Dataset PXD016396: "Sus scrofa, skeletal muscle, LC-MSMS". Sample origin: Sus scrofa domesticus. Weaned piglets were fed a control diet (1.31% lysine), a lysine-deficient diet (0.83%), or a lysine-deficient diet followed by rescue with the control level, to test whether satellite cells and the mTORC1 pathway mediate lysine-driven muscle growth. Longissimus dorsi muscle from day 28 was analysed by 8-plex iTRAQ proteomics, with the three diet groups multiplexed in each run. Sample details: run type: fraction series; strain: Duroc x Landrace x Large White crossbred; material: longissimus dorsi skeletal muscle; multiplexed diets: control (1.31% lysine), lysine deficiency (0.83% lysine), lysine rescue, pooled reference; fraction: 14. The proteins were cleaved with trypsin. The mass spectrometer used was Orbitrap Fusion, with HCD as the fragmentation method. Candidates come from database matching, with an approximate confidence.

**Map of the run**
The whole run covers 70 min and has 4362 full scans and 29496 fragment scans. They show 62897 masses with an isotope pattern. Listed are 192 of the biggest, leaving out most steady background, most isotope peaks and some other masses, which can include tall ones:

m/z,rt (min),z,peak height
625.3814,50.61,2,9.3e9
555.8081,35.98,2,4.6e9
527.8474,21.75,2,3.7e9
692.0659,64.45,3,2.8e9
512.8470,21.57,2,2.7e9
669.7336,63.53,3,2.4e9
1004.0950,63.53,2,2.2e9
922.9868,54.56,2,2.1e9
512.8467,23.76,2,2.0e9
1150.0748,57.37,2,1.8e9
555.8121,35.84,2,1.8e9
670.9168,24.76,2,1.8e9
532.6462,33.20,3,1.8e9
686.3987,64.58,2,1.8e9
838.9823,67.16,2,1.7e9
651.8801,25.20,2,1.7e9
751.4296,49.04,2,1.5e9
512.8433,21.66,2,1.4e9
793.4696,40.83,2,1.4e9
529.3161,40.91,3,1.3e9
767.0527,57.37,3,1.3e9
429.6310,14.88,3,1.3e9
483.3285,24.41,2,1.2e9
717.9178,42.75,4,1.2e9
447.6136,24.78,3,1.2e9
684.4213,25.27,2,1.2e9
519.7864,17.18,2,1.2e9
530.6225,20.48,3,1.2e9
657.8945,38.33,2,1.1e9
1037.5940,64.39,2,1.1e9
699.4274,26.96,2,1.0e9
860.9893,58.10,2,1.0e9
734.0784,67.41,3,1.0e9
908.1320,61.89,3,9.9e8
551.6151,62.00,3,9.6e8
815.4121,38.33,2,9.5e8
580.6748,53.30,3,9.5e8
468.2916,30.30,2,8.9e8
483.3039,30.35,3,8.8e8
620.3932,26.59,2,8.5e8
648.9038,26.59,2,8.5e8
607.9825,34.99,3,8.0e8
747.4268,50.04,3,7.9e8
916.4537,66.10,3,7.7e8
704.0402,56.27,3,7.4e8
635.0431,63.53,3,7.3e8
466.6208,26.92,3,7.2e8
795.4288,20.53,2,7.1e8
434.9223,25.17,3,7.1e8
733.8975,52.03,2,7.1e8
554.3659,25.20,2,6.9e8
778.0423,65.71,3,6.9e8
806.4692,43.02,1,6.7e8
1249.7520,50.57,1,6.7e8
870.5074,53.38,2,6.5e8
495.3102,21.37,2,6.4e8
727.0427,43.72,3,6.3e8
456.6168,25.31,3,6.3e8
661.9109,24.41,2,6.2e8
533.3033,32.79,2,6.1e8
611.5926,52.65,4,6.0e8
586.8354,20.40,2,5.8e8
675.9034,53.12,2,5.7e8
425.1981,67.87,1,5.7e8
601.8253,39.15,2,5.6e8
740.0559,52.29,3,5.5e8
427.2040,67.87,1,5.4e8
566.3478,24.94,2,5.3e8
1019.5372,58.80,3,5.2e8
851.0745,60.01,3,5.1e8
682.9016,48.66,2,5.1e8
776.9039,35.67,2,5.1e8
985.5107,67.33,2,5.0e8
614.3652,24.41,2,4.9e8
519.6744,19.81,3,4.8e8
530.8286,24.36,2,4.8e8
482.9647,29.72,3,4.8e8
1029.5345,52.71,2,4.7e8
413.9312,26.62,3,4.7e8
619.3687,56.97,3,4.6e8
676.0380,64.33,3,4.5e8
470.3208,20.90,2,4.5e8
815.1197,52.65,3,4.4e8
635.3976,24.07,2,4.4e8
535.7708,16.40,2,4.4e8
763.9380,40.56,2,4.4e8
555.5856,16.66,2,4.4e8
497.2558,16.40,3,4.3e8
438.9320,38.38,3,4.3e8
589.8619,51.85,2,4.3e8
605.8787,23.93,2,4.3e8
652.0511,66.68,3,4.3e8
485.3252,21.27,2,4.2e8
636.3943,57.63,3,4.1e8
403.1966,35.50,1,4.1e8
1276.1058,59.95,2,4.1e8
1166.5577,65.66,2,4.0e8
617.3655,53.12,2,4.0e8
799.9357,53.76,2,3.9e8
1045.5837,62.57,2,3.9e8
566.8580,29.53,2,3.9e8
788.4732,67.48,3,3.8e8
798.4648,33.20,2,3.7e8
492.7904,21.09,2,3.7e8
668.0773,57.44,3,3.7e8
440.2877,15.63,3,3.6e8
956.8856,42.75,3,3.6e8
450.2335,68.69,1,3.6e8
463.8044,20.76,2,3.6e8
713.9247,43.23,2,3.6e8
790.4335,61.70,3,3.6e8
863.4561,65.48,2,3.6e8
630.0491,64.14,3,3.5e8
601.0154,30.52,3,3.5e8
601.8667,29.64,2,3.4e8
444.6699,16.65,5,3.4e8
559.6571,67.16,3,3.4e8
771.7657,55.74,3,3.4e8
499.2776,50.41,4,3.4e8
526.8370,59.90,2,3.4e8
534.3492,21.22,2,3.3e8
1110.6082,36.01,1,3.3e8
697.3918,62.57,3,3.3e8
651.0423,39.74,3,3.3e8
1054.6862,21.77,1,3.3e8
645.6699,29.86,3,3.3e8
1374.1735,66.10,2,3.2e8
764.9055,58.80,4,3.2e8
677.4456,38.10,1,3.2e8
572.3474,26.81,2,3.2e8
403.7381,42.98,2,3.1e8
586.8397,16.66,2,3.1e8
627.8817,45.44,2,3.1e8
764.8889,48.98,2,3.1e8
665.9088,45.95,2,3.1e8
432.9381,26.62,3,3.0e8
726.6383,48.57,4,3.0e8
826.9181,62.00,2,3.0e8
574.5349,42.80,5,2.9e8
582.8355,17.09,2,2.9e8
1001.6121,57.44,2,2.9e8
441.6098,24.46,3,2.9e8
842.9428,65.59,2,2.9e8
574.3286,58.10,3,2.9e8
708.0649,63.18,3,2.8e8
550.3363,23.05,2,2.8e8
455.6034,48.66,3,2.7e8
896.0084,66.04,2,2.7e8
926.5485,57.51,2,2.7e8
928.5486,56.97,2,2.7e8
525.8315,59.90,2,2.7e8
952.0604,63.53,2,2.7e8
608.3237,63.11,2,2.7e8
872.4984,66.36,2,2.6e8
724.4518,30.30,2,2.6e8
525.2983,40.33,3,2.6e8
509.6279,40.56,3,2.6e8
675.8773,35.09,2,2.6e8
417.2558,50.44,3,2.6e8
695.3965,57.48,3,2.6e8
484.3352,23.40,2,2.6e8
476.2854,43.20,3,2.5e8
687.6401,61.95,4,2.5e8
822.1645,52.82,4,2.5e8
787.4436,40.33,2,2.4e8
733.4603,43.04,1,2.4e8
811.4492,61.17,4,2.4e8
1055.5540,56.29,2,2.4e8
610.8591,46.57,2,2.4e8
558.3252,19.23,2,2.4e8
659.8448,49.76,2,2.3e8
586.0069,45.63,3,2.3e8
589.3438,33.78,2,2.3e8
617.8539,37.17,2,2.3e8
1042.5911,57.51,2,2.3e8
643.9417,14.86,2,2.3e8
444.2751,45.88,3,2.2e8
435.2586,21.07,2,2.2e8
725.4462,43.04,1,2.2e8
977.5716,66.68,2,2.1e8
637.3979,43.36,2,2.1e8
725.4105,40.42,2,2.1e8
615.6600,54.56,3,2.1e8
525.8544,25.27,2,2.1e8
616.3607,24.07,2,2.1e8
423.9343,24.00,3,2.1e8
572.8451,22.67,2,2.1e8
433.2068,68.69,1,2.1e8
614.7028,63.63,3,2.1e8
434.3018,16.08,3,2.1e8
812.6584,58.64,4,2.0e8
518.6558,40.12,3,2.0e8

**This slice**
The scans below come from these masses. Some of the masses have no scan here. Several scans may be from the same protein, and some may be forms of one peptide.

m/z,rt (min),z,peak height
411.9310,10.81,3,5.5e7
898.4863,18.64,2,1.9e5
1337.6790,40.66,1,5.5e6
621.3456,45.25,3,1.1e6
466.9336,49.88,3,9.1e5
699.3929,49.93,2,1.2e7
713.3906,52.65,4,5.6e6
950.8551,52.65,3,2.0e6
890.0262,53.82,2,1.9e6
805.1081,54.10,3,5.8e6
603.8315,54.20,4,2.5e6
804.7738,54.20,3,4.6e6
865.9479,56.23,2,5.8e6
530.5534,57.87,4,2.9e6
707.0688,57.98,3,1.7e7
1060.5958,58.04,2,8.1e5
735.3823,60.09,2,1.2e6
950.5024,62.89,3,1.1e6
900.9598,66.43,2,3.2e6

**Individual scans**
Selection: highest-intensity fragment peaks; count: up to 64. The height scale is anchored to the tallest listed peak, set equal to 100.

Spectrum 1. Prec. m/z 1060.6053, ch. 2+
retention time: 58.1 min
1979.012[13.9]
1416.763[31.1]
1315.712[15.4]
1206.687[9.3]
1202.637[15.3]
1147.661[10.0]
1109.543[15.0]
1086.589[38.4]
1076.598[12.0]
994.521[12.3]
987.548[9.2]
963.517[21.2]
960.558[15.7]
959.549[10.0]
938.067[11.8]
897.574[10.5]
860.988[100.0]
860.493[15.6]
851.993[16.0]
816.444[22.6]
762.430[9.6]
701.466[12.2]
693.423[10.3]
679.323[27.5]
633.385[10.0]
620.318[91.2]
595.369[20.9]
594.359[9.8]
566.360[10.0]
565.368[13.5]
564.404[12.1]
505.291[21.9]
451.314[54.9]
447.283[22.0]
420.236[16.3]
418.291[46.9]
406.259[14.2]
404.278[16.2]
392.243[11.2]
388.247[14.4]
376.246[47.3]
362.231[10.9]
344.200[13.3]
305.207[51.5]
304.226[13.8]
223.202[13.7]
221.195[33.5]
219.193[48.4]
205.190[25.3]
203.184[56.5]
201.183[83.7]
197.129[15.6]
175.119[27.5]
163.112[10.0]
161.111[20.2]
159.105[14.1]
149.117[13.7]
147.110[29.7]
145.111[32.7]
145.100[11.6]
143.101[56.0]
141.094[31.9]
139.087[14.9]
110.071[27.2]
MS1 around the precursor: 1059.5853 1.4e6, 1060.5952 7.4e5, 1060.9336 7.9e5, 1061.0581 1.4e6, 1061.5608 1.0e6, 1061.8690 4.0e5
Assigned peaks:
m/z 451.314: y1
m/z 564.404: y2
m/z 701.466: y3
m/z 897.574: y5
m/z 418.291: b1
m/z 565.368: b2
m/z 693.423: b3
m/z 994.521: b6
m/z 1109.543: b7
m/z 110.071: imm. H
Matches:
* [iTRAQ8plex]-IFQADN[Deamidated]DLPVHLK[iTRAQ8plex] isolated at M+1	tentative, 60%
* anything else	tentative, 40%

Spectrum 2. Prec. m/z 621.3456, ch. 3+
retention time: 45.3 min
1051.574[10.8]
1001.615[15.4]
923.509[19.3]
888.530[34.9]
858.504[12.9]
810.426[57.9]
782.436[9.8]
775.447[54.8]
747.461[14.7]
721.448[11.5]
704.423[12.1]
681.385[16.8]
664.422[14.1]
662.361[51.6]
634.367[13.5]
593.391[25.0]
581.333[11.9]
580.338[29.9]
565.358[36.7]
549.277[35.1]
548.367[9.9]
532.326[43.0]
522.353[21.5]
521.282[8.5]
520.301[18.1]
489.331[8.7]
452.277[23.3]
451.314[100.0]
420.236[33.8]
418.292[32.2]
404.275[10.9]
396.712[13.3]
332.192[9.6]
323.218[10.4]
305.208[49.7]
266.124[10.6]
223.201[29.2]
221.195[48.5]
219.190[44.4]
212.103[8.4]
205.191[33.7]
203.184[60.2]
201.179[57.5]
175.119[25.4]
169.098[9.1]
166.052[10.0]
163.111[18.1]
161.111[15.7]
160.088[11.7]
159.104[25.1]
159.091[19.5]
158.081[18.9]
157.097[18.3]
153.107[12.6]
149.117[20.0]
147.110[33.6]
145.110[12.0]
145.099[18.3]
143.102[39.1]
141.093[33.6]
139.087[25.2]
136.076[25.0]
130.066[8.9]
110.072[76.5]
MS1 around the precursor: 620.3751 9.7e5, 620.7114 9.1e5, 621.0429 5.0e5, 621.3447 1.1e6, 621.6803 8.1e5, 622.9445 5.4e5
Assigned peaks:
m/z 451.314: y1
m/z 565.358: y2
m/z 664.422: y3
m/z 452.277: b1
m/z 580.338: b2
m/z 681.385: b3
m/z 810.426: b4
m/z 923.509: b5
m/z 1051.574: b6
m/z 747.461: y4-CH4SO
m/z 782.436: a4
Matches:
* [iTRAQ8plex]-FQTEIQM[Oxidation]VNK[iTRAQ8plex]	firm, 99%
Probably co-isolated: [iTRAQ8plex]-DEILLLHQAAK[iTRAQ8plex], charge 3, m/z 620.38; its peaks: y2 522.353, b2 549.277, y3 593.391, b3 662.361, y4 721.448, b4 775.447, y5 858.504, b5 888.530, b6 1001.615

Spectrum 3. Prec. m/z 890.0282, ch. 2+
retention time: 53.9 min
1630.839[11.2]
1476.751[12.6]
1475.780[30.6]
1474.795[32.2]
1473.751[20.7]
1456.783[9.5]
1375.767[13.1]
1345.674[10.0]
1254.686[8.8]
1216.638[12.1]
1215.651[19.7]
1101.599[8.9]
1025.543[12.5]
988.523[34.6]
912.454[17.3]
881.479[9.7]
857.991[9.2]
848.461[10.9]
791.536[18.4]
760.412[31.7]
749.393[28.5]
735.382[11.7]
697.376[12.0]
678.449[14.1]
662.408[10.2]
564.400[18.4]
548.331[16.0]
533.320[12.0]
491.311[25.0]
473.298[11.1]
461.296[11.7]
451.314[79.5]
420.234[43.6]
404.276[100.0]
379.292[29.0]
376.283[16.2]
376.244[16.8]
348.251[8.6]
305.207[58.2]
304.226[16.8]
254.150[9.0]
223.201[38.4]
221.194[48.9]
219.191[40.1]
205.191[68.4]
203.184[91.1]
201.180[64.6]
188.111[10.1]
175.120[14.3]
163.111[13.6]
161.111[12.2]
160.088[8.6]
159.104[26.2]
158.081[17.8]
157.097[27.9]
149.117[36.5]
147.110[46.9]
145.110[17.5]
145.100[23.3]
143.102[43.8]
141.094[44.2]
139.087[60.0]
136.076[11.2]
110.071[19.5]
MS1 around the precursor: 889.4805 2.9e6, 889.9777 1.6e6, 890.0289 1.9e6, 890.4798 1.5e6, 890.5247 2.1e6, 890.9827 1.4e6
Assigned peaks:
m/z 451.314: y1
m/z 564.400: y2
m/z 678.449: y3
m/z 791.536: y4
m/z 1375.767: y10
m/z 404.276: b1
m/z 491.311: b2
m/z 548.331: b3
m/z 760.412: b5
m/z 988.523: b7
m/z 1101.599: b8
m/z 1215.651: b9
m/z 473.298: b2-H2O
m/z 376.283: a1
Matches:
* [iTRAQ8plex]-VSGPDLDLNLK[iTRAQ8plex]	firm, 99%

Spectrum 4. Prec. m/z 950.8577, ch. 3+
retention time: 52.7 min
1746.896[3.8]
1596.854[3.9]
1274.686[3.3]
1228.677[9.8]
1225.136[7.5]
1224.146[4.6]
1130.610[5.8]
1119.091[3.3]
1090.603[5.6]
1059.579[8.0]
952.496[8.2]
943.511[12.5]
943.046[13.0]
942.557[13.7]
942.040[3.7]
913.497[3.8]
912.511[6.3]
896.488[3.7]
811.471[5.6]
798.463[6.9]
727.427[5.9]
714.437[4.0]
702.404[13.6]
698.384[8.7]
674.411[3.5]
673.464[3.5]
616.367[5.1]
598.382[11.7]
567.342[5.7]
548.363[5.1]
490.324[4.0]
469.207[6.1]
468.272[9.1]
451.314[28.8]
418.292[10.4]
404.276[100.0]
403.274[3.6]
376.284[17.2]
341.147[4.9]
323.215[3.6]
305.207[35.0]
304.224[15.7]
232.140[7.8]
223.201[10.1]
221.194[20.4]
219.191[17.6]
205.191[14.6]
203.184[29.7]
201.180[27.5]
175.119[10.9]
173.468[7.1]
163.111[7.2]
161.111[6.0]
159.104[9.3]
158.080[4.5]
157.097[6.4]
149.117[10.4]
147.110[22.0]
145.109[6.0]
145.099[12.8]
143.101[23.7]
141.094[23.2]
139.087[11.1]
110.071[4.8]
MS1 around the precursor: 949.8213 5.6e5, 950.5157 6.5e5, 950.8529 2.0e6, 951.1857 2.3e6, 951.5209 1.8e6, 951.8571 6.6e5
Assigned peaks:
m/z 451.314: y1
m/z 598.382: y2
m/z 727.427: y3
m/z 798.463: y4
m/z 912.511: y5
m/z 1059.579: y6
m/z 1130.610: y7
m/z 1224.146: y16++
m/z 404.276: b1
m/z 616.367: b3
m/z 896.488: b11++
m/z 376.284: a1
m/z 341.147: PEN internal
m/z 702.404: PDGK[iTRAQ8plex] internal
Matches:
* [iTRAQ8plex]-VPDGK[iTRAQ8plex]PENQFAFNAEFK[iTRAQ8plex]	firm, 99%

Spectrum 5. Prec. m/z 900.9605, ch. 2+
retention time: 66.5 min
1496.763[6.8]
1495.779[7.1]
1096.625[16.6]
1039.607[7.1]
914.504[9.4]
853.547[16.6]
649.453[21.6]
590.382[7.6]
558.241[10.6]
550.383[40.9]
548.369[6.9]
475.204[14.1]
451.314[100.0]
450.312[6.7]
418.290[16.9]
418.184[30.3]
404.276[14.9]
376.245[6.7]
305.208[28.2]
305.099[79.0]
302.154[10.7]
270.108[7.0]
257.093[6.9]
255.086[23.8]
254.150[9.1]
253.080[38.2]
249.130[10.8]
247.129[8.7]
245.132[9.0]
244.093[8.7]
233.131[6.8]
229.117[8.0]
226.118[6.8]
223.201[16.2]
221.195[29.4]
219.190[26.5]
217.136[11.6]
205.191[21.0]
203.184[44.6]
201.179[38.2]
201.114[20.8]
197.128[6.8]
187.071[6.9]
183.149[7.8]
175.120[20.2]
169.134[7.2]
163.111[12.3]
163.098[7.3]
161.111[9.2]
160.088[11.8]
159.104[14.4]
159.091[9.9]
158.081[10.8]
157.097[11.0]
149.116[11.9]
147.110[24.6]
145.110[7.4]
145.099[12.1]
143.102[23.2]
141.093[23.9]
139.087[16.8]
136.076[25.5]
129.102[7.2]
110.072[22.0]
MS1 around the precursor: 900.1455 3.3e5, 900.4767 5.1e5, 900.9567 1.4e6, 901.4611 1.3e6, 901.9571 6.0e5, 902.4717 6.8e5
Assigned peaks:
m/z 451.314: y1
m/z 550.383: y2
m/z 649.453: y3
m/z 853.547: y5
m/z 1039.607: y7
m/z 1096.625: y8
m/z 305.099: b2
m/z 418.184: b3
m/z 475.204: b4
m/z 558.241: b5-H2O
m/z 244.093: EGG internal
m/z 302.154: MLG internal
Matches:
* [Acetyl]-MMLGTEGGEGFVVK[iTRAQ8plex]	firm, 99%

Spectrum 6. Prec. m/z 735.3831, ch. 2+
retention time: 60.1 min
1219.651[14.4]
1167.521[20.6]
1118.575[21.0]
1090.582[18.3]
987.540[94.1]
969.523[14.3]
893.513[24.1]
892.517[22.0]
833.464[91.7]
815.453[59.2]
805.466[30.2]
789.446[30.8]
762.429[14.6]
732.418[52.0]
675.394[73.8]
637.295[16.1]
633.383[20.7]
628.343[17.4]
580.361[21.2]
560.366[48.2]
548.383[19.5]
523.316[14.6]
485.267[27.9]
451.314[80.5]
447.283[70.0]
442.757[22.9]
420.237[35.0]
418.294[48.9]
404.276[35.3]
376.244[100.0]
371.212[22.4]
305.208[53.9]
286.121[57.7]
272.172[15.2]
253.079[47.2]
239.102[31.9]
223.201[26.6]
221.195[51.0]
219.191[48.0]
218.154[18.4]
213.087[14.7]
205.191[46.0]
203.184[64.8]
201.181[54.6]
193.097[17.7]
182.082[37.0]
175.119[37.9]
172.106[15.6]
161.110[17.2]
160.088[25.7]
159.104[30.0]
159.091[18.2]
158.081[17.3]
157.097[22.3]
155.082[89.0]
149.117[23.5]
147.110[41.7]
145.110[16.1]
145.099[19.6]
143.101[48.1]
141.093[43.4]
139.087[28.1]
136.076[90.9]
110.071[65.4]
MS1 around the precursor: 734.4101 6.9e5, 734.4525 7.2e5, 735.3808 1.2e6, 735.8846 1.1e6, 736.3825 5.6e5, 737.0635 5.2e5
Assigned peaks:
m/z 182.082: y1
m/z 239.102: y2
m/z 637.295: y6
m/z 376.244: b1
m/z 447.283: b2
m/z 560.366: b3
m/z 675.394: b4
m/z 732.418: b5
m/z 833.464: b6
m/z 987.540: b8
m/z 1118.575: b9
m/z 815.453: b6-H2O
m/z 969.523: b8-H2O
m/z 805.466: a6
m/z 1090.582: a9
m/z 286.121: PGM internal
m/z 136.076: imm. Y
Matches:
* [iTRAQ8plex]-AALDGTPGMIGY	firm, 99%

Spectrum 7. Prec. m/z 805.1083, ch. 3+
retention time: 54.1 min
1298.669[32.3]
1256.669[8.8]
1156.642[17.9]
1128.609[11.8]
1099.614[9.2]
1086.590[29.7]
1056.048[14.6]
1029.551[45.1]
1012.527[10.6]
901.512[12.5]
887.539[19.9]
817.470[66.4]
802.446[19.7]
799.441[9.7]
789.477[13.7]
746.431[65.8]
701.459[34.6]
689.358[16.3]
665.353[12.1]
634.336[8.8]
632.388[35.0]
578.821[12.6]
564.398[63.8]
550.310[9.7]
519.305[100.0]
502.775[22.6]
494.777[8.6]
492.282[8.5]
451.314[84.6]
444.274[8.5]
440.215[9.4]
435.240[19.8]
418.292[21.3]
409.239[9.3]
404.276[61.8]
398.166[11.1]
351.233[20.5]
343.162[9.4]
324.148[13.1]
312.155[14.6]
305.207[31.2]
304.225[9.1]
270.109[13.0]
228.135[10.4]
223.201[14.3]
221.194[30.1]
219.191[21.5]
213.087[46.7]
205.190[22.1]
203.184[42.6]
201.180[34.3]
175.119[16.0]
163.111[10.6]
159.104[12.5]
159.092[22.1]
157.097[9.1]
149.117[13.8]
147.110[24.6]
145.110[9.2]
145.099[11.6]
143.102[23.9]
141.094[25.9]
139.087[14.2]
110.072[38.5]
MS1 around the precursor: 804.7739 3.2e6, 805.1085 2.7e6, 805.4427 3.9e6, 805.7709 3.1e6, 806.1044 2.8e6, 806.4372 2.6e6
Assigned peaks:
m/z 451.314: y1
m/z 564.398: y2
m/z 701.459: y3
m/z 351.233: y3++
m/z 887.539: y4
m/z 444.274: y4++
m/z 1099.614: y6
m/z 550.310: y6++
m/z 1156.642: y7
m/z 578.821: y7++
m/z 404.276: b1
m/z 519.305: b2
m/z 632.388: b3
m/z 746.431: b4
m/z 817.470: b5
m/z 1029.551: b7
m/z 1128.609: b8
m/z 1256.669: b9
m/z 634.336: y8-NH3++
m/z 1012.527: b7-NH3
m/z 789.477: a5
m/z 213.087: PD internal
m/z 228.135: IN internal
m/z 270.109: GPD internal
m/z 312.155: PDV internal
m/z 343.162: DIN internal
m/z 398.166: NAPD internal
m/z 110.072: imm. H
m/z 159.092: imm. W
Matches:
* [iTRAQ8plex]-VDINAPDVQGPDWHLK[iTRAQ8plex] isolated at M+1	firm, 99%

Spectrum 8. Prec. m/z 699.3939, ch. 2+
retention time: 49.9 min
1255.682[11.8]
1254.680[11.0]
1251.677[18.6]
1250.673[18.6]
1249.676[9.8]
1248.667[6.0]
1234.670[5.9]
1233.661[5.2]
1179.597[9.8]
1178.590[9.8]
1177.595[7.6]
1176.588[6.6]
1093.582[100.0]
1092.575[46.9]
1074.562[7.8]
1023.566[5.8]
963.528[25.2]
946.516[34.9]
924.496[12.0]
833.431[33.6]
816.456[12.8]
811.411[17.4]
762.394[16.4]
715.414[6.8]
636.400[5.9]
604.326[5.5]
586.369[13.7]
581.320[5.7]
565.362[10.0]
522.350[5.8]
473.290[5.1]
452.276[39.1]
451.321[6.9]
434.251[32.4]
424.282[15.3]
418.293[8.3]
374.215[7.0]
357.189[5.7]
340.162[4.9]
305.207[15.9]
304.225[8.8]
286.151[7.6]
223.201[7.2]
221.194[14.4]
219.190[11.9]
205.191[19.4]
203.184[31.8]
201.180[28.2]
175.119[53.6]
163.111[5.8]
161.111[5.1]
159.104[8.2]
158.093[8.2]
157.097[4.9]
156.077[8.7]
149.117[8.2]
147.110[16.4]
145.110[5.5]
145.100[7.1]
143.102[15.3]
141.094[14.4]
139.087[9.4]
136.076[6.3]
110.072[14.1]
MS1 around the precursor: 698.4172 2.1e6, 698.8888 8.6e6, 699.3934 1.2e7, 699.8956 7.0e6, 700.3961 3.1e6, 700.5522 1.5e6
Assigned peaks:
m/z 175.119: y1
m/z 604.326: y5
m/z 762.394: y7
m/z 833.431: y8
m/z 946.516: y9
m/z 565.362: b2
m/z 636.400: b3
m/z 158.093: y1-NH3
Matches:
* [iTRAQ8plex]-FIAGTGC[Carbamidomethyl]LVR	good, 90%
Probably co-isolated: [iTRAQ8plex]-EFTELVAQR, charge 2, m/z 698.89; its peaks: y3 374.215, b2 581.320, y5 586.369, y6 715.414, b4 811.411, y7 816.456, b5 924.496, y8 963.528, b6 1023.566

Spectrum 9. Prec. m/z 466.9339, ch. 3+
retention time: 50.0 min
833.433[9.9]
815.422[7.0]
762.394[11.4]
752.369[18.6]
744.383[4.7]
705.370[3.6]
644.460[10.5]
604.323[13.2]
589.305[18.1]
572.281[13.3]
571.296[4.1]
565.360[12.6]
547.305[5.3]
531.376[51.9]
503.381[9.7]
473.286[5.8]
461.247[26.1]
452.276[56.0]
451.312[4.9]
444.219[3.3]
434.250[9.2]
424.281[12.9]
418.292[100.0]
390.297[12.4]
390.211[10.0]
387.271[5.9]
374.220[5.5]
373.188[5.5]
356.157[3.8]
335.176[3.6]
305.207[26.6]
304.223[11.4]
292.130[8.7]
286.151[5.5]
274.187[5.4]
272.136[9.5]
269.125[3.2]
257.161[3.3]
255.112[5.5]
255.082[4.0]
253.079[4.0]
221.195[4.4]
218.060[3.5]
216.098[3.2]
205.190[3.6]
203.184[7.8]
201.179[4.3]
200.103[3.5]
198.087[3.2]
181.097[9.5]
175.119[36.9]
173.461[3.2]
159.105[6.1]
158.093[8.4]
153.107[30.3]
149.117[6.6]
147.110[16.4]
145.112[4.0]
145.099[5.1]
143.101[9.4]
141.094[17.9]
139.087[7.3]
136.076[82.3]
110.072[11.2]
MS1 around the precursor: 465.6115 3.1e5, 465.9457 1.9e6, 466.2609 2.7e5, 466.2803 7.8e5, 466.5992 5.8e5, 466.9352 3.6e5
Assigned peaks:
m/z 175.119: y1
m/z 274.187: y2
m/z 387.271: y3
m/z 547.305: y4
m/z 604.323: y5
m/z 705.370: y6
m/z 762.394: y7
m/z 833.433: y8
m/z 452.276: b1
m/z 565.360: b2
m/z 158.093: y1-NH3
m/z 257.161: y2-NH3
m/z 744.383: y7-H2O
m/z 373.188: y7-NH3++
m/z 815.422: y8-H2O
m/z 424.281: a1
m/z 198.087: GTG-H2O internal
m/z 216.098: GTG internal
Matches:
* [iTRAQ8plex]-FIAGTGC[Carbamidomethyl]LVR isolated at M+1	firm, 99%

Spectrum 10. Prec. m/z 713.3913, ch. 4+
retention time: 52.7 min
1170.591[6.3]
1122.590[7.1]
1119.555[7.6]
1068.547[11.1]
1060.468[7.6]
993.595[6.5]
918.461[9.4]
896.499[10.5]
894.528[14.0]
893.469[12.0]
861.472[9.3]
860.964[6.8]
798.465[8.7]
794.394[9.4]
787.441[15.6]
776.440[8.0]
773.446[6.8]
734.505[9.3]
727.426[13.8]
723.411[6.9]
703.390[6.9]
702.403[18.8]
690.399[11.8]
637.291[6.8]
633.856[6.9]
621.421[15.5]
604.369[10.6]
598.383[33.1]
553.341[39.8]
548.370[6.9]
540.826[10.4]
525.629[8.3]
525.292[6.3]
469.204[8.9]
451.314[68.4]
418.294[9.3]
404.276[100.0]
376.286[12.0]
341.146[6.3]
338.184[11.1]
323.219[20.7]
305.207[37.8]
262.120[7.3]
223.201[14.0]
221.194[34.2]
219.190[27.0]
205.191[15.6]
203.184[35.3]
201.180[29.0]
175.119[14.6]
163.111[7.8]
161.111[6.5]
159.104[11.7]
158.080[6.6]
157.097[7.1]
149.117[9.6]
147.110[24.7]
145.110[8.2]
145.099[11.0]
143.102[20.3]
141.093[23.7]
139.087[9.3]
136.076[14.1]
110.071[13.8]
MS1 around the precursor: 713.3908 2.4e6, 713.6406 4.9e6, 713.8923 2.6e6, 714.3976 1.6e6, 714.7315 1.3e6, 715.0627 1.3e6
The same neutral mass as scan 4, in a different charge state and at about the same time. Shared peaks include scan 4's b1, b11++, y1, y2, y3 and y4.
Assigned peaks:
m/z 451.314: y1
m/z 598.383: y2
m/z 727.426: y3
m/z 798.465: y4
m/z 404.276: b1
m/z 553.341: b5++
m/z 723.411: b8++
m/z 787.441: b9++
m/z 860.964: b10++
m/z 896.499: b11++
m/z 376.286: a1
m/z 341.146: PEN internal
m/z 469.204: PENQ internal
m/z 702.403: PDGK[iTRAQ8plex] internal
m/z 773.446: K[iTRAQ8plex]PEN internal
m/z 861.472: b10++ isotope
Matches:
* [iTRAQ8plex]-VPDGK[iTRAQ8plex]PENQFAFNAEFK[iTRAQ8plex]	firm, 99%

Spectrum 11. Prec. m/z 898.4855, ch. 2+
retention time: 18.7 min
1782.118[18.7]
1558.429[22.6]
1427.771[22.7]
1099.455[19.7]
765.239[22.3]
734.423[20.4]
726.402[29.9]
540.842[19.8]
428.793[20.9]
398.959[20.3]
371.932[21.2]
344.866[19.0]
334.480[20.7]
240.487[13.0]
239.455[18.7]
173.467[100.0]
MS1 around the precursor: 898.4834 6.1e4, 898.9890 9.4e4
Assigned peaks: no ion series assigned
Matches: unknown

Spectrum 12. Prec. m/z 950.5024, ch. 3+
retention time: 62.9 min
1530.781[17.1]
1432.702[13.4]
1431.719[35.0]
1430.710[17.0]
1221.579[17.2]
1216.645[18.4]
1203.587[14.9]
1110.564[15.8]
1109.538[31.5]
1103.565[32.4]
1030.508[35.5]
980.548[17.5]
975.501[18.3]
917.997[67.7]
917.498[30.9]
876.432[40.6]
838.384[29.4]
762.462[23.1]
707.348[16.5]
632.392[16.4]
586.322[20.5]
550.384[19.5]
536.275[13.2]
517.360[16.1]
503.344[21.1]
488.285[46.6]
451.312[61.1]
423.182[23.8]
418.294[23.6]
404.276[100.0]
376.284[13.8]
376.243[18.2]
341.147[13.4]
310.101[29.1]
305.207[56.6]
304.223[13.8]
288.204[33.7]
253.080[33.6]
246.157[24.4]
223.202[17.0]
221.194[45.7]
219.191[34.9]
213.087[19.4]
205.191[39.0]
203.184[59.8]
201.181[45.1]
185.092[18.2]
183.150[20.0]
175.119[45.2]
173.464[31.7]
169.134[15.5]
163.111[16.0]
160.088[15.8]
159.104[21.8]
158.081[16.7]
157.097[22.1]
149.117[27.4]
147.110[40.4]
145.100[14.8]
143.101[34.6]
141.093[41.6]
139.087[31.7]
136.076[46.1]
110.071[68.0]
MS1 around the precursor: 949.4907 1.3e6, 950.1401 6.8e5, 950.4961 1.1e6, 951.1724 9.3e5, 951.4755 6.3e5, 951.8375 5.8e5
Assigned peaks:
m/z 451.312: y1
m/z 550.384: y2
m/z 762.462: y4
m/z 980.548: y6
m/z 376.243: b1
m/z 876.432: b7
m/z 975.501: b8
m/z 1103.565: b9
m/z 1216.645: b10
Matches:
* [iTRAQ8plex]-AEGGGAEVQLPSLEGGLSMPDVK[iTRAQ8plex]	good, 90%

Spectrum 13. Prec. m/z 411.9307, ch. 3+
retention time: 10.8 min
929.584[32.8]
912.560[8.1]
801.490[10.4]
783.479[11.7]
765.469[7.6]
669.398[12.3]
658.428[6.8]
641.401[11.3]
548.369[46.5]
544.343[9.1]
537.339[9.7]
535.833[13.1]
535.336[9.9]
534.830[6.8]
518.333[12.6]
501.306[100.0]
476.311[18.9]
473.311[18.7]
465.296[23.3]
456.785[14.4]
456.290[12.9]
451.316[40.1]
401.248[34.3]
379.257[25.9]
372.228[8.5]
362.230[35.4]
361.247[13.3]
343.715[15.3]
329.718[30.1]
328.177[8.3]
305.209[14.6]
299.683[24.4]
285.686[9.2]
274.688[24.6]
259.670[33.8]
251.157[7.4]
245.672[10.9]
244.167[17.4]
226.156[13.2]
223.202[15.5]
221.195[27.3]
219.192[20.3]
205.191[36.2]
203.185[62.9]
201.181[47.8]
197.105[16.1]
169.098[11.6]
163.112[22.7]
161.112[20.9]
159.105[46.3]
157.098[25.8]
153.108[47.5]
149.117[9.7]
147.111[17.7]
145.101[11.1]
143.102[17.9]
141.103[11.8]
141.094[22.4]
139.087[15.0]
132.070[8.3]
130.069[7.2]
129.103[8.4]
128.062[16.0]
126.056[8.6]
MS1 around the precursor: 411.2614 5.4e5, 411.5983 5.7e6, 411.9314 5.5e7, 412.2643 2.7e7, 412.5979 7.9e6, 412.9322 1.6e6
Assigned peaks:
m/z 451.316: y1
m/z 548.369: y2
m/z 274.688: y2++
m/z 783.479: b6
m/z 765.469: b6-H2O
Matches:
* [iTRAQ8plex]-AGVGPPK[iTRAQ8plex]	tentative, 40%
* [iTRAQ8plex]-AAAAPPK[iTRAQ8plex]	speculative, 10%
* anything else	tentative, 50%

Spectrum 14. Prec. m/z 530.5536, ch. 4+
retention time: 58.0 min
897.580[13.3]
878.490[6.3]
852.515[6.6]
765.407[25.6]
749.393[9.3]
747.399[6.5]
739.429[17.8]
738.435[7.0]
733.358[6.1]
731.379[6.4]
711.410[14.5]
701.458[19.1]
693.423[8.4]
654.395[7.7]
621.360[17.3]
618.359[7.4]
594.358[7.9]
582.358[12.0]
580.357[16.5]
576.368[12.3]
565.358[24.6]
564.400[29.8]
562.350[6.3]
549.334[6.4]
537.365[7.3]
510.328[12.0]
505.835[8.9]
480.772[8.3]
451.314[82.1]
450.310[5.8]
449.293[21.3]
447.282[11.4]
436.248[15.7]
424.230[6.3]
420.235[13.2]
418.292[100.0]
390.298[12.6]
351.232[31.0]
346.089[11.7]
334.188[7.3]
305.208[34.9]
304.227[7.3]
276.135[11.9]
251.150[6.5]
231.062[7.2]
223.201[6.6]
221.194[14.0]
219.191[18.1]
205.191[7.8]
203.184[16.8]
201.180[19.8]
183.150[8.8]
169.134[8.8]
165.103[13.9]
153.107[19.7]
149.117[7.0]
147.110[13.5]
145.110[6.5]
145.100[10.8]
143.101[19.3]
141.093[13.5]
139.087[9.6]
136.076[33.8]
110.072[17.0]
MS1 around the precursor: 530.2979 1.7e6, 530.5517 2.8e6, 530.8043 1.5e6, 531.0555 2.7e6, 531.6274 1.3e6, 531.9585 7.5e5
Assigned peaks:
m/z 451.314: y1
m/z 564.400: y2
m/z 701.458: y3
m/z 351.232: y3++
m/z 897.580: y5
m/z 449.293: y5++
m/z 505.835: y6++
m/z 418.292: b1
m/z 565.358: b2
m/z 693.423: b3
m/z 390.298: a1
m/z 537.365: a2
m/z 334.188: PVH internal
m/z 346.089: DN[Deamidated]D internal
m/z 110.072: imm. H
Matches:
* [iTRAQ8plex]-IFQADN[Deamidated]DLPVHLK[iTRAQ8plex]	fair, 80%
* [iTRAQ8plex]-IFQADNDLPVHLK[iTRAQ8plex] isolated at M+1	speculative, 10%

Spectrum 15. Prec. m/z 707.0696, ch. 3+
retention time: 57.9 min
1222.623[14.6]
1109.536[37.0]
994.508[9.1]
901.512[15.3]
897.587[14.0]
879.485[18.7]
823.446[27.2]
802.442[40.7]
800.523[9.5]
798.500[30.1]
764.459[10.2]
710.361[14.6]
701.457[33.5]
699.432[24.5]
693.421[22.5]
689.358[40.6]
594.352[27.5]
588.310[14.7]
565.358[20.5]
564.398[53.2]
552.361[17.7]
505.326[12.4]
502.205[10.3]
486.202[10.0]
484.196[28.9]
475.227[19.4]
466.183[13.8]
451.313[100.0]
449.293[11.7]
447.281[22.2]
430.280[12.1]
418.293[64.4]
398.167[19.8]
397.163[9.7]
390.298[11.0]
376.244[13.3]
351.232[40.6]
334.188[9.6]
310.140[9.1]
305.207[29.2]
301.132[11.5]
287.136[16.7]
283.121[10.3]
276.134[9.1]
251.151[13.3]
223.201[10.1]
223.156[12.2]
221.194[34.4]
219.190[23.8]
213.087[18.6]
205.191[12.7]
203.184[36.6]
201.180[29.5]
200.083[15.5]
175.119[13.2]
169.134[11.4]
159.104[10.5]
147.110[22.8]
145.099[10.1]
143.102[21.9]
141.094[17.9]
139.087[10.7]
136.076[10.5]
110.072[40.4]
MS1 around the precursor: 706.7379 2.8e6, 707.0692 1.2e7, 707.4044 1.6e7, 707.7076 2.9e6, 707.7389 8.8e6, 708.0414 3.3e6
Assigned peaks:
m/z 451.313: y1
m/z 564.398: y2
m/z 701.457: y3
m/z 351.232: y3++
m/z 800.523: y4
m/z 897.587: y5
m/z 449.293: y5++
m/z 418.293: b1
m/z 565.358: b2
m/z 693.421: b3
m/z 764.459: b4
m/z 879.485: b5
m/z 994.508: b6
m/z 1109.536: b7
m/z 1222.623: b8
m/z 390.298: a1
m/z 334.188: PVH internal
m/z 110.072: imm. H
Matches:
* [iTRAQ8plex]-IFQADN[Deamidated]DLPVHLK[iTRAQ8plex]	firm, 99%

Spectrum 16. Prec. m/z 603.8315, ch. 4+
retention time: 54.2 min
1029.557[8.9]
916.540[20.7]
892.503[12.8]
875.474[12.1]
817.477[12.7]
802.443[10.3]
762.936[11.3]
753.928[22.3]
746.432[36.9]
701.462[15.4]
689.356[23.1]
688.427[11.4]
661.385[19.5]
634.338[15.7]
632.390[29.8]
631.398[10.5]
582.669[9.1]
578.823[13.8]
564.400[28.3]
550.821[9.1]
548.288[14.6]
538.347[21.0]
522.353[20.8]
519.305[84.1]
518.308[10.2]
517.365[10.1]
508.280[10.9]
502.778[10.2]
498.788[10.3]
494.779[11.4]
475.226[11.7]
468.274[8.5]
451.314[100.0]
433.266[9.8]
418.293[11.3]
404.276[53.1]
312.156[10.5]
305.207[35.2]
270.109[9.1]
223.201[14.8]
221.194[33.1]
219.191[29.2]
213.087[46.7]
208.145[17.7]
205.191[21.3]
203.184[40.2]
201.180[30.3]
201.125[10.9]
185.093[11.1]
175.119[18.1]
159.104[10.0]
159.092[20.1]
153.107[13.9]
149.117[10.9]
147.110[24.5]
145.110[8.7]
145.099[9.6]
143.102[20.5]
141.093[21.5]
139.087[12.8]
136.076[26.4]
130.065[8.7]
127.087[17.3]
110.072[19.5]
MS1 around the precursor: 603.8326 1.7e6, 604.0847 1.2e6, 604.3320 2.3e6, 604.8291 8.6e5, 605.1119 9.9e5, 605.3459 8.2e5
Assigned peaks:
m/z 451.314: y1
m/z 564.400: y2
m/z 701.462: y3
m/z 578.823: y7++
m/z 404.276: b1
m/z 519.305: b2
m/z 632.390: b3
m/z 746.432: b4
m/z 817.477: b5
m/z 1029.557: b7
m/z 634.338: y8-NH3++
m/z 270.109: GPD internal
m/z 312.156: PDV internal
m/z 110.072: imm. H
m/z 159.092: imm. W
Matches:
* [iTRAQ8plex]-VDINAPDVQGPDWHLK[iTRAQ8plex]	firm, 99%

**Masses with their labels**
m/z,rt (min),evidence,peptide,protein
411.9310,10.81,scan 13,[iTRAQ8plex]-AGVGPPK[iTRAQ8plex] (only a guess),-
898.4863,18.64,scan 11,unknown,-
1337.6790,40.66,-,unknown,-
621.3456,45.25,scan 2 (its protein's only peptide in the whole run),[iTRAQ8plex]-FQTEIQM[Oxidation]VNK[iTRAQ8plex],"Aspartate--tRNA ligase, cytoplasmic (F1S0D9) (rests on one peptide)"
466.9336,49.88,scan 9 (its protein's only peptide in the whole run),[iTRAQ8plex]-FIAGTGC[Carbamidomethyl]LVR isolated at M+1,Glycerol-3-phosphate phosphatase (A0A4X1VW71) (rests on one peptide)
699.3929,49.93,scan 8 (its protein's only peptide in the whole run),[iTRAQ8plex]-FIAGTGC[Carbamidomethyl]LVR,Glycerol-3-phosphate phosphatase (A0A4X1VW71) (rests on one peptide)
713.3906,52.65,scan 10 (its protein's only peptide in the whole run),[iTRAQ8plex]-VPDGK[iTRAQ8plex]PENQFAFNAEFK[iTRAQ8plex],PPA1 (rests on one peptide)
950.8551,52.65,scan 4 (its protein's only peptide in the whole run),[iTRAQ8plex]-VPDGK[iTRAQ8plex]PENQFAFNAEFK[iTRAQ8plex],PPA1 (rests on one peptide)
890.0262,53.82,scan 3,[iTRAQ8plex]-VSGPDLDLNLK[iTRAQ8plex],AHNAK
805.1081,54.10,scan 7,[iTRAQ8plex]-VDINAPDVQGPDWHLK[iTRAQ8plex] isolated at M+1,AHNAK
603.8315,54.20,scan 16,[iTRAQ8plex]-VDINAPDVQGPDWHLK[iTRAQ8plex],AHNAK
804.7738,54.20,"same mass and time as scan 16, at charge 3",[iTRAQ8plex]-VDINAPDVQGPDWHLK[iTRAQ8plex],AHNAK
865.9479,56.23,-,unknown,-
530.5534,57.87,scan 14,[iTRAQ8plex]-IFQADN[Deamidated]DLPVHLK[iTRAQ8plex] (uncertain),COX7A1
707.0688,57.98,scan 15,[iTRAQ8plex]-IFQADN[Deamidated]DLPVHLK[iTRAQ8plex],COX7A1
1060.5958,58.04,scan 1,[iTRAQ8plex]-IFQADN[Deamidated]DLPVHLK[iTRAQ8plex] isolated at M+1 (uncertain),"COX7A1, if the peptide is right"
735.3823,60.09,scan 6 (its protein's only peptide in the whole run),[iTRAQ8plex]-AALDGTPGMIGY,QDPR (rests on one peptide)
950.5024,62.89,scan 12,[iTRAQ8plex]-AEGGGAEVQLPSLEGGLSMPDVK[iTRAQ8plex],AHNAK
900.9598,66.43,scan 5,[Acetyl]-MMLGTEGGEGFVVK[iTRAQ8plex],Heterogeneous nuclear ribonucleoprotein H isoform X1 (A0A4X1VVA1)

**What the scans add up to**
- Scans 3, 7, 12 and 16: 3 peptides of AHNAK nucleoprotein (AHNAK, A0ABB5UP96). These scans cover residues 2612-2627, 5488-5510 and 5535-5545 of its 6127 residues.